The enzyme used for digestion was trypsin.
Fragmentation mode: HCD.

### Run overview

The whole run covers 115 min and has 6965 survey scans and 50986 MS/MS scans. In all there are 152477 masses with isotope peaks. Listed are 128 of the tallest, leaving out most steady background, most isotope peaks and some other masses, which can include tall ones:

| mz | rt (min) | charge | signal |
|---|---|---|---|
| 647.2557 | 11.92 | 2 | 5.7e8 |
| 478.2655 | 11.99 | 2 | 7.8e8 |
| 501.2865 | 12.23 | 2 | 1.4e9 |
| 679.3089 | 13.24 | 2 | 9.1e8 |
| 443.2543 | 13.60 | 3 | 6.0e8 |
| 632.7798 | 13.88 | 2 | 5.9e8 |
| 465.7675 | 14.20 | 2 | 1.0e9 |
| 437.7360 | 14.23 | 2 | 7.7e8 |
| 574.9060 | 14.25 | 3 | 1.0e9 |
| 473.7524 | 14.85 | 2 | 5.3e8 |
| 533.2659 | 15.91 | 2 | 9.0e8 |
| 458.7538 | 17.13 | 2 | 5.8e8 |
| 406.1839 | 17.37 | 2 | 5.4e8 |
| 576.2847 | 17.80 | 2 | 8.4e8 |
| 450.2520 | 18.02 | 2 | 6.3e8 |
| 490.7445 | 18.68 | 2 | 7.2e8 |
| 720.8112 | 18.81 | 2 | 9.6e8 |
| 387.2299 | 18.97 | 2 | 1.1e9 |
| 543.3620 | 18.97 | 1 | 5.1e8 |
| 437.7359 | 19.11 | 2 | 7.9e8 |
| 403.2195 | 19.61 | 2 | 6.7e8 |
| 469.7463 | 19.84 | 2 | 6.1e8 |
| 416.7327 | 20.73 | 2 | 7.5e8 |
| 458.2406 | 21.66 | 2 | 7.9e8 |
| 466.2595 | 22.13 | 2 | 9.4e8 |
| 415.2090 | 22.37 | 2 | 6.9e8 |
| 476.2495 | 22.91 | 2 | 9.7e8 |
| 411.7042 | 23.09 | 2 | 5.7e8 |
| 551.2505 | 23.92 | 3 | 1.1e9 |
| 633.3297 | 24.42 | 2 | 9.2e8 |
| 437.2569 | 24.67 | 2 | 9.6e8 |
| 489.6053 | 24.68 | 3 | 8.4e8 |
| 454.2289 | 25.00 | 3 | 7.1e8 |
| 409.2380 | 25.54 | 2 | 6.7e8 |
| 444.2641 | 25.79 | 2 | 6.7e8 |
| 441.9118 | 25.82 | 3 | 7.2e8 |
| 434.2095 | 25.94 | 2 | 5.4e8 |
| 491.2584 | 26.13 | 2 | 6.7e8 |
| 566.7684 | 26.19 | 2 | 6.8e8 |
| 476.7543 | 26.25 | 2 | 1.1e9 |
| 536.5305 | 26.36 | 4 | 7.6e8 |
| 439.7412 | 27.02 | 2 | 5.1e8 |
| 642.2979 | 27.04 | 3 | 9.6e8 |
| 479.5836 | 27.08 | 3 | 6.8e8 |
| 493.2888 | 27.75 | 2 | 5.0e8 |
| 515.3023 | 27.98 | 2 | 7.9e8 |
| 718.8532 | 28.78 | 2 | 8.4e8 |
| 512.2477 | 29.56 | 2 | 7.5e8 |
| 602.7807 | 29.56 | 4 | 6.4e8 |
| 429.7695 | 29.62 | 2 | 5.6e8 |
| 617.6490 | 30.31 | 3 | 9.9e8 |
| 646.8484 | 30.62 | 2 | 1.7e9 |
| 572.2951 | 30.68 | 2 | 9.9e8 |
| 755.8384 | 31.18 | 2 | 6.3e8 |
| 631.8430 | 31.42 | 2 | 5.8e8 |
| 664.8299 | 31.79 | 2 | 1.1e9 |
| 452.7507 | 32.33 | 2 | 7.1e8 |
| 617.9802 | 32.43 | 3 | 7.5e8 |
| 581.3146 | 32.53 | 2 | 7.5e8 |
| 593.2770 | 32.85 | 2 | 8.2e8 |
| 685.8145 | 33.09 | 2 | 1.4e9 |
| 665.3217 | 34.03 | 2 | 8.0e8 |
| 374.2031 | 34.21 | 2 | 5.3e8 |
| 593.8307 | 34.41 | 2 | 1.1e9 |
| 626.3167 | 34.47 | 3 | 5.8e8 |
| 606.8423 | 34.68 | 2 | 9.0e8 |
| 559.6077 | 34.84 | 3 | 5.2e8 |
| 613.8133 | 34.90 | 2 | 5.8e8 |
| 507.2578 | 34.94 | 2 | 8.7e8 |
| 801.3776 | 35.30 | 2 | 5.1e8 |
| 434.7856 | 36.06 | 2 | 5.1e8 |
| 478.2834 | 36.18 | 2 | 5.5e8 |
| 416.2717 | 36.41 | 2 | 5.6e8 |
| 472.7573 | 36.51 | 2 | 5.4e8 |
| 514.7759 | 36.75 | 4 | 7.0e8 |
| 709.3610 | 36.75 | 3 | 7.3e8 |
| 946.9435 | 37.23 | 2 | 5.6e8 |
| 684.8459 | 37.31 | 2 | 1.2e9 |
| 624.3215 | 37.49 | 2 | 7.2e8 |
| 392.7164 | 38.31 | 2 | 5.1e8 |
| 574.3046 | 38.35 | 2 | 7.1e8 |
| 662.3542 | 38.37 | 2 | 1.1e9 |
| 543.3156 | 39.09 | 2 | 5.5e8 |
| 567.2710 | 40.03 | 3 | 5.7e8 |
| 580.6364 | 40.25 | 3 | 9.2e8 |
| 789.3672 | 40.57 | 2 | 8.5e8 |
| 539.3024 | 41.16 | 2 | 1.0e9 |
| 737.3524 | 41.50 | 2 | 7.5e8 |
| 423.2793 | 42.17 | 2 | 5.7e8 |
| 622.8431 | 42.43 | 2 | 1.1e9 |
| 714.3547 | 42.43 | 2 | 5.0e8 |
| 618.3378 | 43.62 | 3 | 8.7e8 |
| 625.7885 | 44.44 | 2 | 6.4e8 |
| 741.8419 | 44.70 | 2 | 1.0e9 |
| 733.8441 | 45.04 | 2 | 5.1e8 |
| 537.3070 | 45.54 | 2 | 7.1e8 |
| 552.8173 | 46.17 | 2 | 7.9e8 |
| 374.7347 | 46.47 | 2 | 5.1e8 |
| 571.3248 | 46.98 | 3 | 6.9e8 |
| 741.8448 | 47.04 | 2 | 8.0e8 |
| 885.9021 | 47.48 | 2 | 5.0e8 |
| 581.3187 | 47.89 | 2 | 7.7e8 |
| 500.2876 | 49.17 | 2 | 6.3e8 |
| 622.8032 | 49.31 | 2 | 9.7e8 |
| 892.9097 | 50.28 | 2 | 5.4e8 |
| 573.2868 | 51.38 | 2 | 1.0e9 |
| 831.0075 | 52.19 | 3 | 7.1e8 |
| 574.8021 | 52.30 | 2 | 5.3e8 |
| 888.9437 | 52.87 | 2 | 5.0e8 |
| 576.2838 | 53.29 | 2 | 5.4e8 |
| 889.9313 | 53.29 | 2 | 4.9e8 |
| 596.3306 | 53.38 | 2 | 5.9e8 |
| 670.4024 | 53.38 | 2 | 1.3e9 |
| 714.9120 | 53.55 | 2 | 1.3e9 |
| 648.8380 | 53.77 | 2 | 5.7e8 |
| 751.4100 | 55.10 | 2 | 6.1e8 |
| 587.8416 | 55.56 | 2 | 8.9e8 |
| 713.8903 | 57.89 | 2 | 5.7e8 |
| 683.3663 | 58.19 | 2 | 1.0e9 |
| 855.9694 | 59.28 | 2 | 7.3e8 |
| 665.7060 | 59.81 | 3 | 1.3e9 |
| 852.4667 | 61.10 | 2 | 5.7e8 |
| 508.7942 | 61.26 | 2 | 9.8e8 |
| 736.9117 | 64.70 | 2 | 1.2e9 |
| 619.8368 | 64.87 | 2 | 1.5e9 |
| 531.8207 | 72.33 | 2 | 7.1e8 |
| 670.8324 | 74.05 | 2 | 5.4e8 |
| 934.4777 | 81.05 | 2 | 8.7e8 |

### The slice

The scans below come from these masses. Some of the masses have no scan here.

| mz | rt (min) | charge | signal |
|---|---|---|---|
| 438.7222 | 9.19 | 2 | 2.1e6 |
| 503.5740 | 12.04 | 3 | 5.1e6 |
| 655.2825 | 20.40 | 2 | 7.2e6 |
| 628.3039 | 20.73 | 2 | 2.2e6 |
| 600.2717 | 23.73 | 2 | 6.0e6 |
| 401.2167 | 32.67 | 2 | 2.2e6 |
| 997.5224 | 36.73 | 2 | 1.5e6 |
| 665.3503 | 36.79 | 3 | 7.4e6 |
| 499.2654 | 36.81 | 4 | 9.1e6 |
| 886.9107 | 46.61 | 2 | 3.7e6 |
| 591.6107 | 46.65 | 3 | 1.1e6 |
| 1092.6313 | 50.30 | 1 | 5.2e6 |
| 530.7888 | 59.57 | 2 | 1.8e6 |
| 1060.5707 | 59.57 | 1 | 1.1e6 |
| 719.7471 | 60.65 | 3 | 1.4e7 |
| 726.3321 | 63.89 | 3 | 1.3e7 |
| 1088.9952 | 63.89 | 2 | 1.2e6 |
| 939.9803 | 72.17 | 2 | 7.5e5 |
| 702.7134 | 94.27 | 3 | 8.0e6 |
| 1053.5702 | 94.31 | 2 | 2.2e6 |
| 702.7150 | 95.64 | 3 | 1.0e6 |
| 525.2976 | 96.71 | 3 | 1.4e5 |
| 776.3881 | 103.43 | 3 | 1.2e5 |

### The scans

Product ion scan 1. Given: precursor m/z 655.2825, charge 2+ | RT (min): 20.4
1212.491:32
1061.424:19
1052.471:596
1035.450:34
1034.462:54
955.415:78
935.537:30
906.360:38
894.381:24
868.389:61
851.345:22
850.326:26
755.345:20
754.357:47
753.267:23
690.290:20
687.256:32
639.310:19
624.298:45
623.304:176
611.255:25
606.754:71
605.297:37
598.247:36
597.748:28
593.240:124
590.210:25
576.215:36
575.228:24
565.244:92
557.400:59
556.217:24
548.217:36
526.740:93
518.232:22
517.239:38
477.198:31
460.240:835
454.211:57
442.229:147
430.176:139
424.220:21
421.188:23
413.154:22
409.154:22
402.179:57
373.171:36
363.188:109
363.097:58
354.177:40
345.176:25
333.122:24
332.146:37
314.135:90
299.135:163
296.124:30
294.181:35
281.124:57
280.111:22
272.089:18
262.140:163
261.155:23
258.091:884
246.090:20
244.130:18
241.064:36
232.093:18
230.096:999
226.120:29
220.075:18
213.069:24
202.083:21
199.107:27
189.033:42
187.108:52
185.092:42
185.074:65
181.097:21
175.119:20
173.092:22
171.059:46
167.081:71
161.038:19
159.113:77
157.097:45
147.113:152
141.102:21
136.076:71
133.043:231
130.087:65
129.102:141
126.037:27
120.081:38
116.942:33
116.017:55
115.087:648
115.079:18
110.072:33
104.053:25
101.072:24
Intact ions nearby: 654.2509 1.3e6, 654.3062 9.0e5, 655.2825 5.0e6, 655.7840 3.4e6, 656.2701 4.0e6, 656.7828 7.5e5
Fragment matches: -
Best candidate: no confident match

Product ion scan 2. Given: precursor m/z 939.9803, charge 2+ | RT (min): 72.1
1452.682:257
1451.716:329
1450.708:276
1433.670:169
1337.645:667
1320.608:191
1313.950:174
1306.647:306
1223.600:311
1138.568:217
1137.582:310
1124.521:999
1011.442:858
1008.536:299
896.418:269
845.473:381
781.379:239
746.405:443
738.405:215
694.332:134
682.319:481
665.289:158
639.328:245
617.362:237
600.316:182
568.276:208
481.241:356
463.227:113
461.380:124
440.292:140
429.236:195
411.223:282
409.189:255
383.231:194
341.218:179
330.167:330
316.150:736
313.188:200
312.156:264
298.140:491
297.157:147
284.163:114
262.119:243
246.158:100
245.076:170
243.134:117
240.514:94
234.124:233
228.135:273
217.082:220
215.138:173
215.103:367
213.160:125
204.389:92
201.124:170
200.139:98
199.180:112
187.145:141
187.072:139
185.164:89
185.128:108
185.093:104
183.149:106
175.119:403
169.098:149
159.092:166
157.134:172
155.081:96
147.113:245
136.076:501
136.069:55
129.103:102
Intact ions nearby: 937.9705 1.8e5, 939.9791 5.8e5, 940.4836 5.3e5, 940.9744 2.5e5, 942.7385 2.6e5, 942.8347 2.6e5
Fragment matches:
147.113,y1+
481.241,y4+
568.276,y5+
682.319,y6+
781.379,y7+
896.418,y8+
1011.442,y9+
1124.521,y10+
1223.600,y11+
1337.645,y12+
1450.708,y13+
215.103,b2+
316.150,b3+
429.236,b4+
129.103,y1-H2O+
665.289,y6-NH3+
1320.608,y12-NH3+
1433.670,y13-NH3+
298.140,b3-H2O+
411.223,b4-H2O+
639.328,b6-NH3+
738.405,b7-NH3+
185.164,internal VL-CO
187.145,internal TL-CO
200.139,internal LN-CO
213.160,internal VL
215.138,internal TL
217.082,internal DT
228.135,internal LN
312.156,internal DTL-H2O
330.167,internal DTL
341.218,internal LLN
136.076,Y immonium
1451.716,y13+ isotope
Best candidate: VDTLLNVLDDVNSGNYK
Assignment confidence: 0.99

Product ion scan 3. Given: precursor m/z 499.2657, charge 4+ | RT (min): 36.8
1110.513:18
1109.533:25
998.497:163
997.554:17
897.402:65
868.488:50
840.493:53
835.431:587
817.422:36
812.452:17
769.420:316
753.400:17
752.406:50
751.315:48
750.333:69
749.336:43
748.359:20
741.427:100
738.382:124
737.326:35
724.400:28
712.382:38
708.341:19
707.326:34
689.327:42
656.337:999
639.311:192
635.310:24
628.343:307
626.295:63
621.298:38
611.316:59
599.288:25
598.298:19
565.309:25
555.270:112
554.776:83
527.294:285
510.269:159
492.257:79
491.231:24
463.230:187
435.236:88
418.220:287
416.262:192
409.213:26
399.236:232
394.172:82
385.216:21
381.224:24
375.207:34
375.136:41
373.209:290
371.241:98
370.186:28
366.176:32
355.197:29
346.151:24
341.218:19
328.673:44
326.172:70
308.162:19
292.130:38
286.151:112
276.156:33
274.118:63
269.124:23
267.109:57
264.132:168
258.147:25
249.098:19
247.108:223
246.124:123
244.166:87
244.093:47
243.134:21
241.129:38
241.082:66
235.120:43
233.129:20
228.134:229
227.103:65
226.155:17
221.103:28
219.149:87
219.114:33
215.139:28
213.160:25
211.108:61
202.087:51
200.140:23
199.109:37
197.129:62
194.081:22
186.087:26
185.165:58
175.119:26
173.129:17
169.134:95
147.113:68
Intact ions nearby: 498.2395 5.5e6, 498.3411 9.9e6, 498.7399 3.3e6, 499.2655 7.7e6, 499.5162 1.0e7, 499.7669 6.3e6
Fragment matches:
147.113,y1+
276.156,y2+
373.209,y3+
510.269,y4+
639.311,y5+
738.382,y6+
835.431,y7+
418.220,y7++
998.497,y8+
409.213,y10+++
286.151,b2+
399.236,b3+
527.294,b4+
656.337,b5+
328.673,b5++
769.420,b6+
385.216,b6++
868.488,b7+
258.147,y2-H2O+
355.197,y3-H2O+
492.257,y4-H2O+
621.298,y5-H2O+
817.422,y7-H2O+
1109.533,y9-NH3+
554.776,y9-H2O++
555.270,y9-NH3++
269.124,b2-NH3+
381.224,b3-H2O+
371.241,a3+
628.343,a5+
741.427,a6+
840.493,a7+
169.134,internal PV-CO
185.165,internal LV-CO
197.129,internal PV
199.109,internal PE-CO
200.140,internal VQ-CO
213.160,internal LV
215.139,internal EL-CO
227.103,internal PE
228.134,internal VQ
235.120,internal HP
243.134,internal EL
249.098,internal EH-H2O
264.132,internal QY-CO
267.109,internal EH
292.130,internal QY
308.162,internal PVE-H2O
326.172,internal PVE
341.218,internal LVQ
366.176,internal VEH
463.230,internal PVEH
689.327,internal PVEHPE
Best candidate: RELQELVQYPVEHPEK
Assignment confidence: 0.99

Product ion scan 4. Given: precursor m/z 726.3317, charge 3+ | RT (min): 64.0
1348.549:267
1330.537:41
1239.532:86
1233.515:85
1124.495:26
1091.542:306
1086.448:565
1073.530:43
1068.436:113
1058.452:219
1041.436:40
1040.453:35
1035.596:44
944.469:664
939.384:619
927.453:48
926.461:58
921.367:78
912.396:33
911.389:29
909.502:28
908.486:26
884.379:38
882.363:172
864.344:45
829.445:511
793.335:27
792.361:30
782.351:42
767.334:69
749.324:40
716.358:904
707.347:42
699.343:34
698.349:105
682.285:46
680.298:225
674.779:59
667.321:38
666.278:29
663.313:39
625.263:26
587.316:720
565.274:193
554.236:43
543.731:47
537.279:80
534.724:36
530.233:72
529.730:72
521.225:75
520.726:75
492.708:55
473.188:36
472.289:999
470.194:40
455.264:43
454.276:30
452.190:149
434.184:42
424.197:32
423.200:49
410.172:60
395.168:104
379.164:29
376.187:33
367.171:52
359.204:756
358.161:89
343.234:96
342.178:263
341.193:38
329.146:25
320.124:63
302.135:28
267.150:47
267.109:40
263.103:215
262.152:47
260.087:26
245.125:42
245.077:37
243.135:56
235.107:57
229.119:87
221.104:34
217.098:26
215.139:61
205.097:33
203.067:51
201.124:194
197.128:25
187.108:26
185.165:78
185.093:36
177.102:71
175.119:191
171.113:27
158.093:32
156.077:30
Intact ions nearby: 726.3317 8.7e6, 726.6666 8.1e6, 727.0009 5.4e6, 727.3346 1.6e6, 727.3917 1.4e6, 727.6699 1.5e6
Fragment matches:
175.119,y1+
262.152,y2+
359.204,y3+
472.289,y4+
587.316,y5+
716.358,y6+
829.445,y7+
944.469,y8+
1091.542,y9+
395.168,b4+
452.190,b5+
565.274,b6+
680.298,b7+
767.334,b8+
882.363,b9+
939.384,b10+
470.194,b10++
1086.448,b11+
543.731,b11++
1233.515,b12+
1348.549,b13+
674.779,b13++
158.093,y1-NH3+
245.125,y2-NH3+
341.193,y3-H2O+
342.178,y3-NH3+
454.276,y4-H2O+
455.264,y4-NH3+
698.349,y6-H2O+
926.461,y8-H2O+
927.453,y8-NH3+
1073.530,y9-H2O+
434.184,b5-H2O+
749.324,b8-H2O+
864.344,b9-H2O+
921.367,b10-H2O+
1068.436,b11-H2O+
534.724,b11-H2O++
1330.537,b13-H2O+
367.171,a4+
424.197,a5+
537.279,a6+
911.389,a10+
1058.452,a11+
171.113,internal GI
177.102,internal GF-CO
185.093,internal PS
201.124,internal ID-CO
203.067,internal DS
205.097,internal GF
215.139,internal LE-CO
229.119,internal ID
235.107,internal FD-CO
243.135,internal LE
245.077,internal ED
260.087,internal SDG
263.103,internal FD
267.109,internal EH
320.124,internal DGF
358.161,internal DLE
376.187,internal FDL
410.172,internal FFD
423.200,internal HGID
473.188,internal DLED
912.396,a10+ isotope
Best candidate: GAEHGIDSDGFFDLEDLPSR
Assignment confidence: 0.99

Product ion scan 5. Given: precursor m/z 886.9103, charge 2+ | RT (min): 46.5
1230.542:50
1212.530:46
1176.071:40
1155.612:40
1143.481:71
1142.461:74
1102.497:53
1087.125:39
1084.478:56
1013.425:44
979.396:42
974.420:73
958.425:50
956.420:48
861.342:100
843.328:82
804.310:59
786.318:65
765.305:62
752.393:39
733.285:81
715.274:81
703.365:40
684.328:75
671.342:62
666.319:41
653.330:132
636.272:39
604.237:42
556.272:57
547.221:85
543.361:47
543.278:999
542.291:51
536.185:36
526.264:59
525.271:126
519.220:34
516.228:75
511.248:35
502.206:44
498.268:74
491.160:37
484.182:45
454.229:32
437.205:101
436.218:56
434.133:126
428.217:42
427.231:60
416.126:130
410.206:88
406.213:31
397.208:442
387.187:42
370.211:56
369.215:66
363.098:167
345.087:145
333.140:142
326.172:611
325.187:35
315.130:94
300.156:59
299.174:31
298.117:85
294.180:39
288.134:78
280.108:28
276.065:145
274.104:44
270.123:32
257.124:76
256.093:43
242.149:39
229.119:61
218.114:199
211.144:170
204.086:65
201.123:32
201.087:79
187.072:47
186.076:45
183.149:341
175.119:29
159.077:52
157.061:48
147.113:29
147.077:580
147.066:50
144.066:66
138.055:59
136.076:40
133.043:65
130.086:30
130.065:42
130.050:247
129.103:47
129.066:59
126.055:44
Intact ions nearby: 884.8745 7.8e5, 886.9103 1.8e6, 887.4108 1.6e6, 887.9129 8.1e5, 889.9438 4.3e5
Fragment matches:
147.077,y1+
218.114,y2+
333.140,y3+
543.278,y5+
671.342,y6+
276.065,b2+
363.098,b3+
434.133,b4+
547.221,b5+
604.237,b6+
733.285,b7+
804.310,b8+
861.342,b9+
974.420,b10+
1102.497,b12+
1230.542,b13+
129.066,y1-H2O+
130.050,y1-NH3+
201.087,y2-NH3+
315.130,y3-H2O+
428.217,y4-H2O+
525.271,y5-H2O+
653.330,y6-H2O+
345.087,b3-H2O+
416.126,b4-H2O+
715.274,b7-H2O+
786.318,b8-H2O+
843.328,b9-H2O+
956.420,b10-H2O+
1013.425,b11-H2O+
1084.478,b12-H2O+
1212.530,b13-H2O+
133.043,a1+
519.220,a5+
159.077,internal SA
183.149,internal PI-CO
187.072,internal GE
201.123,internal ID-CO
211.144,internal PI
229.119,internal ID
242.149,internal ALG
256.093,internal DSA-H2O
257.124,internal GAQ
274.104,internal DSA
299.174,internal AGLG
300.156,internal LGE
326.172,internal PID
370.211,internal LGAQ
387.187,internal DSAL
397.208,internal PIDA
454.229,internal QPID
Best candidate: C(cam)DSALGEAGLGAQPIDAQ
Assignment confidence: 0.99

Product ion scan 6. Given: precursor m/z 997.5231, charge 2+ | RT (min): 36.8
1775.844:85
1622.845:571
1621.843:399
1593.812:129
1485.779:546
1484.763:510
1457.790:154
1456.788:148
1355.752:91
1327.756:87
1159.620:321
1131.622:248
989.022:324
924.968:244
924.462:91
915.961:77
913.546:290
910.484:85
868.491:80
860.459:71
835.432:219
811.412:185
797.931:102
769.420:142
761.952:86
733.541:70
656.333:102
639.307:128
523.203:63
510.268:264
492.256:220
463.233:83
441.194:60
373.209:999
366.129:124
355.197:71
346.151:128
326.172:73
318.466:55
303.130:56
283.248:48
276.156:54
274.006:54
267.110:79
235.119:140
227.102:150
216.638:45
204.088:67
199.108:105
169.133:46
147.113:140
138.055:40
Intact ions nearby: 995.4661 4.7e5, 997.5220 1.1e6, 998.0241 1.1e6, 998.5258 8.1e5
Same neutral mass as scan 3, at another charge and at about the same time. The peaks in common include scan 3's b6+, b7+, y1+, y2+, y3+, y4+, y5+ and y7+.
Fragment matches:
147.113,y1+
276.156,y2+
373.209,y3+
510.268,y4+
639.307,y5+
835.432,y7+
656.333,b5+
769.420,b6+
868.491,b7+
1159.620,b9+
1355.752,b11+
1484.763,b12+
1621.843,b13+
811.412,b13++
924.462,b15++
355.197,y3-H2O+
492.256,y4-H2O+
915.961,b15-NH3++
1131.622,a9+
1456.788,a12+
989.022,precursor-NH3++
199.108,internal PE-CO
227.102,internal PE
235.119,internal HP
267.110,internal EH
326.172,internal PVE
463.233,internal PVEH
1457.790,a12+ isotope
1622.845,b13+ isotope
Best candidate: RELQELVQYPVEHPEK
Assignment confidence: 0.99

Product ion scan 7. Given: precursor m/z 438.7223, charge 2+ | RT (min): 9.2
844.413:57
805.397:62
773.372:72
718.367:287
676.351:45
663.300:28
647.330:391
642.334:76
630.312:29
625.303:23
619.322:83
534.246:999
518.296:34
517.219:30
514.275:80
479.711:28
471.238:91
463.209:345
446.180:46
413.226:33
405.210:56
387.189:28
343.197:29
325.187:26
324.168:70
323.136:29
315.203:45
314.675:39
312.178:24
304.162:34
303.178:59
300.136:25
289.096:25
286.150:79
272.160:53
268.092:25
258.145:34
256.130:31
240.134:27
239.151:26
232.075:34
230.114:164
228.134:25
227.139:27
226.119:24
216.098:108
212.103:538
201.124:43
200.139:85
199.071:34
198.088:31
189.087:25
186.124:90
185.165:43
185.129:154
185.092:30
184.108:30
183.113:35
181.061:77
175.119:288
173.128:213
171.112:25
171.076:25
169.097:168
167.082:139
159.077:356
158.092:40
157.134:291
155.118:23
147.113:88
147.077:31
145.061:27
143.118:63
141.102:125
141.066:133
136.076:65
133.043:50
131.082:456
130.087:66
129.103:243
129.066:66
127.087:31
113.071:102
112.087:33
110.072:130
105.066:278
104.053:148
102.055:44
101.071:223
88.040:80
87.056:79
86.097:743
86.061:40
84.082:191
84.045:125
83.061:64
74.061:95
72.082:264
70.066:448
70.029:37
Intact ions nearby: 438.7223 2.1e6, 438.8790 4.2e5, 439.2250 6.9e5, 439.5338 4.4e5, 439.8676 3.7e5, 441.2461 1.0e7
Fragment matches:
175.119,y1+
303.178,y2+
463.209,y3+
534.246,y4+
647.330,y5+
324.168,y5++
718.367,y6+
805.397,y7+
159.077,b2+
230.114,b3+
343.197,b4+
158.092,y1-NH3+
286.150,y2-NH3+
446.180,y3-NH3+
517.219,y4-NH3+
141.066,b2-H2O+
212.103,b3-H2O+
325.187,b4-H2O+
131.082,a2+
315.203,a4+
157.134,internal AL-CO
185.129,internal AL
232.075,internal AC(cam)
272.160,internal SAL
289.096,internal C(cam)Q
84.045,Q-NH3 immonium
86.097,L/I immonium
101.071,Q immonium
112.087,R-NH3 immonium
133.043,C(cam) immonium
Best candidate: ASALAC(cam)QR
Assignment confidence: 0.99

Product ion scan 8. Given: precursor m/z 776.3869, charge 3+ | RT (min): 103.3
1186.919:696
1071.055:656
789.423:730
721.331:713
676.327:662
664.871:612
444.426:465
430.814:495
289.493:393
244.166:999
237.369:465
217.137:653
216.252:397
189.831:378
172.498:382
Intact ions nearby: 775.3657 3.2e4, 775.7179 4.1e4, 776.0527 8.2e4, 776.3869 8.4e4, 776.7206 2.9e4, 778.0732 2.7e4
Fragment matches:
244.166,y2+
676.327,y6+
789.423,y7+
721.331,b7+
217.137,a2+
Best candidate: MINSSTSLEMVTEIIETMAPK via the M+2 peak
Assignment confidence: 0.60

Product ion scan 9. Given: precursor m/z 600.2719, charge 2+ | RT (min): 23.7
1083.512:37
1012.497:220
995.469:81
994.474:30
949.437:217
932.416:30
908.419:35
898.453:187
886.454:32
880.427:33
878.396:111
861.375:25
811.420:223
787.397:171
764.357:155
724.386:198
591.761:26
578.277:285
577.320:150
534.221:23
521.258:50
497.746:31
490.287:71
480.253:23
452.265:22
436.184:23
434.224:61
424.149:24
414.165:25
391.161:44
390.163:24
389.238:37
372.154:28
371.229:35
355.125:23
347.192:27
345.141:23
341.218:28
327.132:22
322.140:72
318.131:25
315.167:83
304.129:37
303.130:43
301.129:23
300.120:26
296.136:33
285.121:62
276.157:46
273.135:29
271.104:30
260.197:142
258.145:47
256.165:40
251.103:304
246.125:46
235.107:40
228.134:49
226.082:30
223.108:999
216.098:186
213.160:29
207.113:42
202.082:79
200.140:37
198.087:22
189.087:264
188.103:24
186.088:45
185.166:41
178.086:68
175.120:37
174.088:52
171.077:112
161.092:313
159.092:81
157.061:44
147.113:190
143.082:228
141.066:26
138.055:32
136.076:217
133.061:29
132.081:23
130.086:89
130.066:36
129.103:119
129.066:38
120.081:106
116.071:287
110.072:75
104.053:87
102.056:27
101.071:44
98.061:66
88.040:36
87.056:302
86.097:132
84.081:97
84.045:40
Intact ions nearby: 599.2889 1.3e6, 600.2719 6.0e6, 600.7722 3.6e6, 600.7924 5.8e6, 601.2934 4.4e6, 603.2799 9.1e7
Fragment matches:
147.113,y1+
276.157,y2+
347.192,y3+
434.224,y4+
521.258,y5+
578.277,y6+
764.357,y7+
878.396,y8+
949.437,y9+
251.103,b2+
322.140,b3+
436.184,b4+
129.103,y1-H2O+
130.086,y1-NH3+
258.145,y2-H2O+
861.375,y8-NH3+
932.416,y9-NH3+
304.129,b3-H2O+
223.108,a2+
591.761,precursor-NH3++
84.045,E-H2O immonium
84.081,K-NH3 immonium
87.056,N immonium
102.056,E immonium
136.076,Y immonium
159.092,W immonium
Best candidate: SYANWGSSAEK
Assignment confidence: 0.99
Probably mixed in: STNSSFSTELK [z=2] - b2+ 189.087, y2+ 260.197, b3+ 303.130, y3+ 389.238, b4+ 390.163, y4+ 490.287, y5+ 577.320, y6+ 724.386, y7+ 811.420, y8+ 898.453, y9+ 1012.497

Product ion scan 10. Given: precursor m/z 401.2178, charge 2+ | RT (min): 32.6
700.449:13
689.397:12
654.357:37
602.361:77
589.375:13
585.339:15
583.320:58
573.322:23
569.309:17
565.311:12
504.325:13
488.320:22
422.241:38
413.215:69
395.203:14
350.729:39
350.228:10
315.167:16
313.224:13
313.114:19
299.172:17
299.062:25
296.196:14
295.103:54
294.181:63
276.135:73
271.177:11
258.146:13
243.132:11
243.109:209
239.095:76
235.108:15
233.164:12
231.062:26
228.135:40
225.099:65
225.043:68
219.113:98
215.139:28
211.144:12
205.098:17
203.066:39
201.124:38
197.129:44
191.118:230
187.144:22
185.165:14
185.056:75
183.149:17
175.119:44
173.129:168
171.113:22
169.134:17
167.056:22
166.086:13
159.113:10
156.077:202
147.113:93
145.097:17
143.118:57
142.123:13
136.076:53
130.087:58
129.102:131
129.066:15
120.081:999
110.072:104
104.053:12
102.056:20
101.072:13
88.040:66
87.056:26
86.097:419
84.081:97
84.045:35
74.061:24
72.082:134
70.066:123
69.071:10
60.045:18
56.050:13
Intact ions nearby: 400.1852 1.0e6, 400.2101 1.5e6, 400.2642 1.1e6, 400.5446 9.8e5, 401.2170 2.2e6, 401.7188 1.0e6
Fragment matches:
156.077,y1+
243.109,y2+
413.215,y4+
583.320,y6+
654.357,y7+
219.113,b2+
276.135,b3+
225.099,y2-H2O+
395.203,y4-H2O+
565.311,y6-H2O+
191.118,a2+
101.072,internal AG-CO
129.066,internal AG
143.118,internal GI-CO
171.113,internal GI
173.129,internal IS-CO
201.124,internal IS
228.135,internal GIG
258.146,internal GIS
299.172,internal AGIG
60.045,S immonium
86.097,L/I immonium
110.072,H immonium
120.081,F immonium
Best candidate: FAGIGISH
Assignment confidence: 0.99

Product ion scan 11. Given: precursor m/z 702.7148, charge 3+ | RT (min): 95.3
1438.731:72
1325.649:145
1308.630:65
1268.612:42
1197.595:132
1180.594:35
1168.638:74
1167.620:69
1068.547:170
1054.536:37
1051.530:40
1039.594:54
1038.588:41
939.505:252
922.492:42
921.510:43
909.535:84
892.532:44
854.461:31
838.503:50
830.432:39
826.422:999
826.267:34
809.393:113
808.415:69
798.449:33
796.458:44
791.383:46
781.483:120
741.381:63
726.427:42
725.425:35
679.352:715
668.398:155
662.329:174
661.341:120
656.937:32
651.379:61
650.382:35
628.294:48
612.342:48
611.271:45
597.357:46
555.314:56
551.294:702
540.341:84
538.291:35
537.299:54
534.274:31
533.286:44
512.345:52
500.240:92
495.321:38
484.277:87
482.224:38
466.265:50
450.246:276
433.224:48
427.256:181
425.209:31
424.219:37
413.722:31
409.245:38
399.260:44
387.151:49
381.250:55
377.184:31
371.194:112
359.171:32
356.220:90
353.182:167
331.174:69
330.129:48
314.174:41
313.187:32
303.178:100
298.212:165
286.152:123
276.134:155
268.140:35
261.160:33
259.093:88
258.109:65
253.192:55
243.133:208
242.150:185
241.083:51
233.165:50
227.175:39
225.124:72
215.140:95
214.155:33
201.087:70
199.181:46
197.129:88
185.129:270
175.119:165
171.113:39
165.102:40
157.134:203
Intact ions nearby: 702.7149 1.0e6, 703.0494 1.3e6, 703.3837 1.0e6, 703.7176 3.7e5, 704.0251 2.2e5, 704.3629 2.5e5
Fragment matches:
175.119,y1+
303.178,y2+
450.246,y3+
551.294,y4+
679.352,y5+
826.422,y6+
939.505,y7+
1068.547,y8+
1197.595,y9+
1325.649,y11+
1438.731,y12+
185.129,b2+
298.212,b3+
427.256,b4+
540.341,b5+
668.398,b6+
781.483,b7+
838.503,b8+
909.535,b9+
1038.588,b10+
1167.620,b11+
286.152,y2-NH3+
433.224,y3-NH3+
533.286,y4-H2O+
661.341,y5-H2O+
662.329,y5-NH3+
331.174,y5-H2O++
808.415,y6-H2O+
809.393,y6-NH3+
1051.530,y8-NH3+
1308.630,y11-NH3+
409.245,b4-H2O+
650.382,b6-H2O+
157.134,a2+
399.260,a4+
512.345,a5+
171.113,internal LG
199.181,internal LL-CO
201.087,internal AE
214.155,internal LQ-CO
215.140,internal LE-CO
225.124,internal LE-H2O
227.175,internal LL
233.165,internal LF-CO
241.083,internal EE-H2O
242.150,internal LQ
243.133,internal LE
258.109,internal GAE
259.093,internal EE
261.160,internal LF
276.134,internal FQ
330.129,internal AEE
353.182,internal ELQ-H2O
356.220,internal LLE
359.171,internal FQT-H2O
371.194,internal ELQ
377.184,internal FQT
387.151,internal GAEE
484.277,internal LELQ
Best candidate: ALLELQLGAEELFQTFQR
Assignment confidence: 0.99

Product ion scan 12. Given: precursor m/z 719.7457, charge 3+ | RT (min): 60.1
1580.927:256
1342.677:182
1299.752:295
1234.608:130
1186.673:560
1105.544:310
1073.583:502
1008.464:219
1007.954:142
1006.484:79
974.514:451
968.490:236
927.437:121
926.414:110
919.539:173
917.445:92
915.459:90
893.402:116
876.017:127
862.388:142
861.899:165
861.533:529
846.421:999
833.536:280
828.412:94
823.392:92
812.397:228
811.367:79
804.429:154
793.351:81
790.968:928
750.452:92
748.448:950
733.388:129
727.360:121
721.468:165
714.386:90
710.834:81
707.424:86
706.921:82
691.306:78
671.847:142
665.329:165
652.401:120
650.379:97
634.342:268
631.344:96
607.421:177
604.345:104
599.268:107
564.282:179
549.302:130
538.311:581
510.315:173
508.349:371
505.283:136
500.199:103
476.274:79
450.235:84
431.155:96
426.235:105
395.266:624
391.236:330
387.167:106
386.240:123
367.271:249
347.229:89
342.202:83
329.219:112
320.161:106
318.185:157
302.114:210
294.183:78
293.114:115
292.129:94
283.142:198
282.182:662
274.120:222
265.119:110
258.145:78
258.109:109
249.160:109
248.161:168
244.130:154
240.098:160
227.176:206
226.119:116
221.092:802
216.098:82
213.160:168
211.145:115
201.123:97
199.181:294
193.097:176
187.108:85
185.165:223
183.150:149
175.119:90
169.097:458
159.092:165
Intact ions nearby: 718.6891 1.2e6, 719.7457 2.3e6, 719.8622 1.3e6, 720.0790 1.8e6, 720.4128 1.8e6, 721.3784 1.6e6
Fragment matches:
248.161,y2+
347.229,y3+
476.274,y4+
634.342,y6+
846.421,y8+
974.514,y9+
1073.583,y10+
1186.673,y11+
1299.752,y12+
650.379,y12++
706.921,y13++
876.017,y17++
919.539,y18++
221.092,b2+
320.161,b3+
329.219,y3-H2O+
828.412,y8-H2O+
193.097,a2+
226.119,internal GVS-H2O
244.130,internal GVS
258.145,internal SGI
282.182,internal IPA
395.266,internal IPAL
500.199,internal PDGTE
508.349,internal PALII
599.268,internal PDGTEV
607.421,internal PALIIV
707.424,y13++ isotope
Best candidate: YGVSGIPALIIVKPDGTEVTK
Assignment confidence: 0.99
Probably mixed in: RPQGVPLIYETNSWEHGVFTGSC(cam)LK [z=4] - b5+ 538.311, y5+ 564.282, y6+ 665.329, b7+ 748.448, y7+ 812.397, b8+ 861.533, y9+ 968.490, y10+ 1105.544

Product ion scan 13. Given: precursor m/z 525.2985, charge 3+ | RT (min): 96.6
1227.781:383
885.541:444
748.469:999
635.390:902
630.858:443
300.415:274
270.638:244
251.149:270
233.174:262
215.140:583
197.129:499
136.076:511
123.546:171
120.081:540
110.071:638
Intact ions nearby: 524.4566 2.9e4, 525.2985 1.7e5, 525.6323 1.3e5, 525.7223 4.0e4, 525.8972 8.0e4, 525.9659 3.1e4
Fragment matches:
635.390,y5+
748.469,y6+
885.541,y7+
630.858,y10++
215.140,a2+
251.149,internal HL
110.071,H immonium
120.081,F immonium
Best candidate: ELADLFHLFSLIR
Assignment confidence: 0.90

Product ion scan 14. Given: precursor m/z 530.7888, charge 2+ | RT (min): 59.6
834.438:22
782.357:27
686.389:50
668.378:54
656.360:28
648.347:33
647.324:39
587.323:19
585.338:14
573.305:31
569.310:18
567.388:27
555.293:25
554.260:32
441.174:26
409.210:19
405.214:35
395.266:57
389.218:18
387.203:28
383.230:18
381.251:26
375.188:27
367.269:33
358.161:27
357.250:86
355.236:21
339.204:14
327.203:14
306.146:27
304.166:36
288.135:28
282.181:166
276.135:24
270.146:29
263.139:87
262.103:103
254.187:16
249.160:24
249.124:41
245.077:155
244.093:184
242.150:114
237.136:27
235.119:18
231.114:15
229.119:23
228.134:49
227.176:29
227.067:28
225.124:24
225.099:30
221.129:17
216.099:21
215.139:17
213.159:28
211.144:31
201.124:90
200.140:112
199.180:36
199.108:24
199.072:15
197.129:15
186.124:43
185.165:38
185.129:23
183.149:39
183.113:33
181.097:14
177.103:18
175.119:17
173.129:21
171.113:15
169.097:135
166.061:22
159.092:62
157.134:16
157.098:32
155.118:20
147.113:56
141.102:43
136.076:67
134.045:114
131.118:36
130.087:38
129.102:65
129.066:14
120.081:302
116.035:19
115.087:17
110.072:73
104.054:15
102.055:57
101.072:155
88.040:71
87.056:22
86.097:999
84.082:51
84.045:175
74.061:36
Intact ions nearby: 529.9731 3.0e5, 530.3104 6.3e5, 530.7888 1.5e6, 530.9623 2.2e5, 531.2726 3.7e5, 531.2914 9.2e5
Fragment matches:
134.045,y1+
262.103,y2+
375.188,y3+
656.360,y6+
157.098,b2+
304.166,b3+
405.214,b4+
573.305,b6+
686.389,b7+
116.035,y1-H2O+
244.093,y2-H2O+
245.077,y2-NH3+
358.161,y3-NH3+
387.203,b4-H2O+
555.293,b6-H2O+
668.378,b7-H2O+
129.102,a2+
141.102,internal PA-CO
157.134,internal AL-CO
169.097,internal PA
171.113,internal TP-CO
181.097,internal TP-H2O
185.129,internal AL
199.108,internal TP
199.180,internal LL-CO
221.129,internal FT-CO
227.176,internal LL
231.114,internal FT-H2O
242.150,internal LQ
249.124,internal FT
270.146,internal TPA
282.181,internal PAL
288.135,internal GFT-H2O
306.146,internal GFT
355.236,internal LLQ
383.230,internal TPAL
395.266,internal PALL
74.061,T immonium
84.045,Q-NH3 immonium
86.097,L/I immonium
88.040,D immonium
101.072,Q immonium
120.081,F immonium
Best candidate: VGFTPALLQD
Assignment confidence: 0.99

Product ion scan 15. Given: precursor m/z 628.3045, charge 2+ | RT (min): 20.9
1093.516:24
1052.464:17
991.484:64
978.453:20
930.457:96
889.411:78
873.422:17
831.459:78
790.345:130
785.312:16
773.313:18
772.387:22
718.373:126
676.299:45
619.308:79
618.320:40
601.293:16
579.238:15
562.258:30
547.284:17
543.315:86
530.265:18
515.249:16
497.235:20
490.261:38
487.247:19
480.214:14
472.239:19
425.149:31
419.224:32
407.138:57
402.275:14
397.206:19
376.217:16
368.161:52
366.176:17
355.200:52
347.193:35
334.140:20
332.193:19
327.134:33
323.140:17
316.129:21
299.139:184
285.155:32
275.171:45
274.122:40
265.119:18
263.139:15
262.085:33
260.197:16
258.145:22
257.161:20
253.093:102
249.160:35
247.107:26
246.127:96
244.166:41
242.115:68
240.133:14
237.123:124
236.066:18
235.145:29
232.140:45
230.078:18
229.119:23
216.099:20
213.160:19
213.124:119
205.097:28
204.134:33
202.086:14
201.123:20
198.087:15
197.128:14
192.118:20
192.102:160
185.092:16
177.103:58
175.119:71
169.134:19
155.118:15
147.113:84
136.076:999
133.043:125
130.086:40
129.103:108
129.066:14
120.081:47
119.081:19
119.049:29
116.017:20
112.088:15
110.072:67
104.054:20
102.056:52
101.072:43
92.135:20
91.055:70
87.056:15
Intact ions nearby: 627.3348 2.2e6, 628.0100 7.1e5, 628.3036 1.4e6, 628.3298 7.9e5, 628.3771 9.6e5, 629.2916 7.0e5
Fragment matches:
147.113,y1+
204.134,y2+
275.171,y3+
376.217,y4+
490.261,y5+
619.308,y6+
718.373,y7+
831.459,y8+
991.484,y9+
265.119,b2+
425.149,b3+
1052.464,b9+
129.103,y1-H2O+
130.086,y1-NH3+
257.161,y3-H2O+
258.145,y3-NH3+
601.293,y6-H2O+
487.247,y9-H2O++
247.107,b2-H2O+
407.138,b3-H2O+
237.123,a2+
87.056,N immonium
102.056,E immonium
133.043,C(cam) immonium
136.076,Y immonium
Best candidate: YTC(cam)IVENTAGK
Assignment confidence: 0.99
Probably mixed in: GFYVNNSQDGR [z=2] - y1+ 175.119, b2+ 205.097, y2+ 232.140, b3+ 368.161, y5+ 562.258, y6+ 676.299, y7+ 790.345, y8+ 889.411

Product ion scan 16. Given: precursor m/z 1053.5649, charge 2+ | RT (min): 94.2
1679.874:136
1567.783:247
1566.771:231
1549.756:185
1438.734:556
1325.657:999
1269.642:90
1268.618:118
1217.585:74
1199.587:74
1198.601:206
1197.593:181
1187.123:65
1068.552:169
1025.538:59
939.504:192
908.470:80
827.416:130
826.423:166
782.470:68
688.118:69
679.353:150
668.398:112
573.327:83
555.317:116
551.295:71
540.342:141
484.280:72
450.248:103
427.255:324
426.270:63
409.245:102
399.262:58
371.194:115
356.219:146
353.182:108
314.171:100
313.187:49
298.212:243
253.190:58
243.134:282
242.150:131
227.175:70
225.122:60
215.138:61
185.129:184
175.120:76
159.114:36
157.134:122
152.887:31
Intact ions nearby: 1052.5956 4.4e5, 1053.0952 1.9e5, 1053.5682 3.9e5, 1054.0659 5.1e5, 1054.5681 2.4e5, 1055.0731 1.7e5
The same neutral mass as scan 11, at another charge. Recurring here: scan 11's y4+, y5+, y6+, y7+, y8+, y9+, y11+ and y12+.
Fragment matches:
175.120,y1+
450.248,y3+
551.295,y4+
679.353,y5+
826.423,y6+
939.504,y7+
1068.552,y8+
1197.593,y9+
1268.618,y10+
1325.657,y11+
1438.734,y12+
1679.874,y14+
185.129,b2+
298.212,b3+
427.255,b4+
540.342,b5+
668.398,b6+
1549.756,y13-NH3+
409.245,b4-H2O+
157.134,a2+
399.262,a4+
215.138,internal LE-CO
225.122,internal LE-H2O
227.175,internal LL
242.150,internal LQ
243.134,internal LE
353.182,internal ELQ-H2O
356.219,internal LLE
371.194,internal ELQ
484.280,internal LELQ
1198.601,y9+ isotope
Best candidate: ALLELQLGAEELFQTFQR
Assignment confidence: 0.99

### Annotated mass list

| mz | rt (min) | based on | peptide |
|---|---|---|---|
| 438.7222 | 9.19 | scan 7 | ASALAC(cam)QR |
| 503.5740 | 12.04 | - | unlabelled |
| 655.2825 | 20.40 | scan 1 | unlabelled |
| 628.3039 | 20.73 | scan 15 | YTC(cam)IVENTAGK |
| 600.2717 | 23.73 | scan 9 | SYANWGSSAEK |
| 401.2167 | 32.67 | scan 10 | FAGIGISH |
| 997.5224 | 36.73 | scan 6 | RELQELVQYPVEHPEK |
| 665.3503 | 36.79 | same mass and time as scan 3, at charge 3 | RELQELVQYPVEHPEK |
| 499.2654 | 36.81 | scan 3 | RELQELVQYPVEHPEK |
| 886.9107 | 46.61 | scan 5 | C(cam)DSALGEAGLGAQPIDAQ |
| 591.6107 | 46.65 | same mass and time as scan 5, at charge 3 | C(cam)DSALGEAGLGAQPIDAQ |
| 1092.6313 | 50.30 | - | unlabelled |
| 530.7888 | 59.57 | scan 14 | VGFTPALLQD |
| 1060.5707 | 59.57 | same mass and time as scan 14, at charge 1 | VGFTPALLQD |
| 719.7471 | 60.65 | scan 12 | YGVSGIPALIIVKPDGTEVTK |
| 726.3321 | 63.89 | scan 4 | GAEHGIDSDGFFDLEDLPSR |
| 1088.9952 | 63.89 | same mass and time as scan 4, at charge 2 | GAEHGIDSDGFFDLEDLPSR |
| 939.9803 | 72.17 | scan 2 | VDTLLNVLDDVNSGNYK |
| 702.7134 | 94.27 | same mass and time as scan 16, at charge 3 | ALLELQLGAEELFQTFQR |
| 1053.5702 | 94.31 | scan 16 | ALLELQLGAEELFQTFQR |
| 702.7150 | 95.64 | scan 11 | ALLELQLGAEELFQTFQR |
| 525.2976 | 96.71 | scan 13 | ELADLFHLFSLIR |
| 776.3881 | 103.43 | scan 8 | MINSSTSLEMVTEIIETMAPK via the M+2 peak (uncertain) |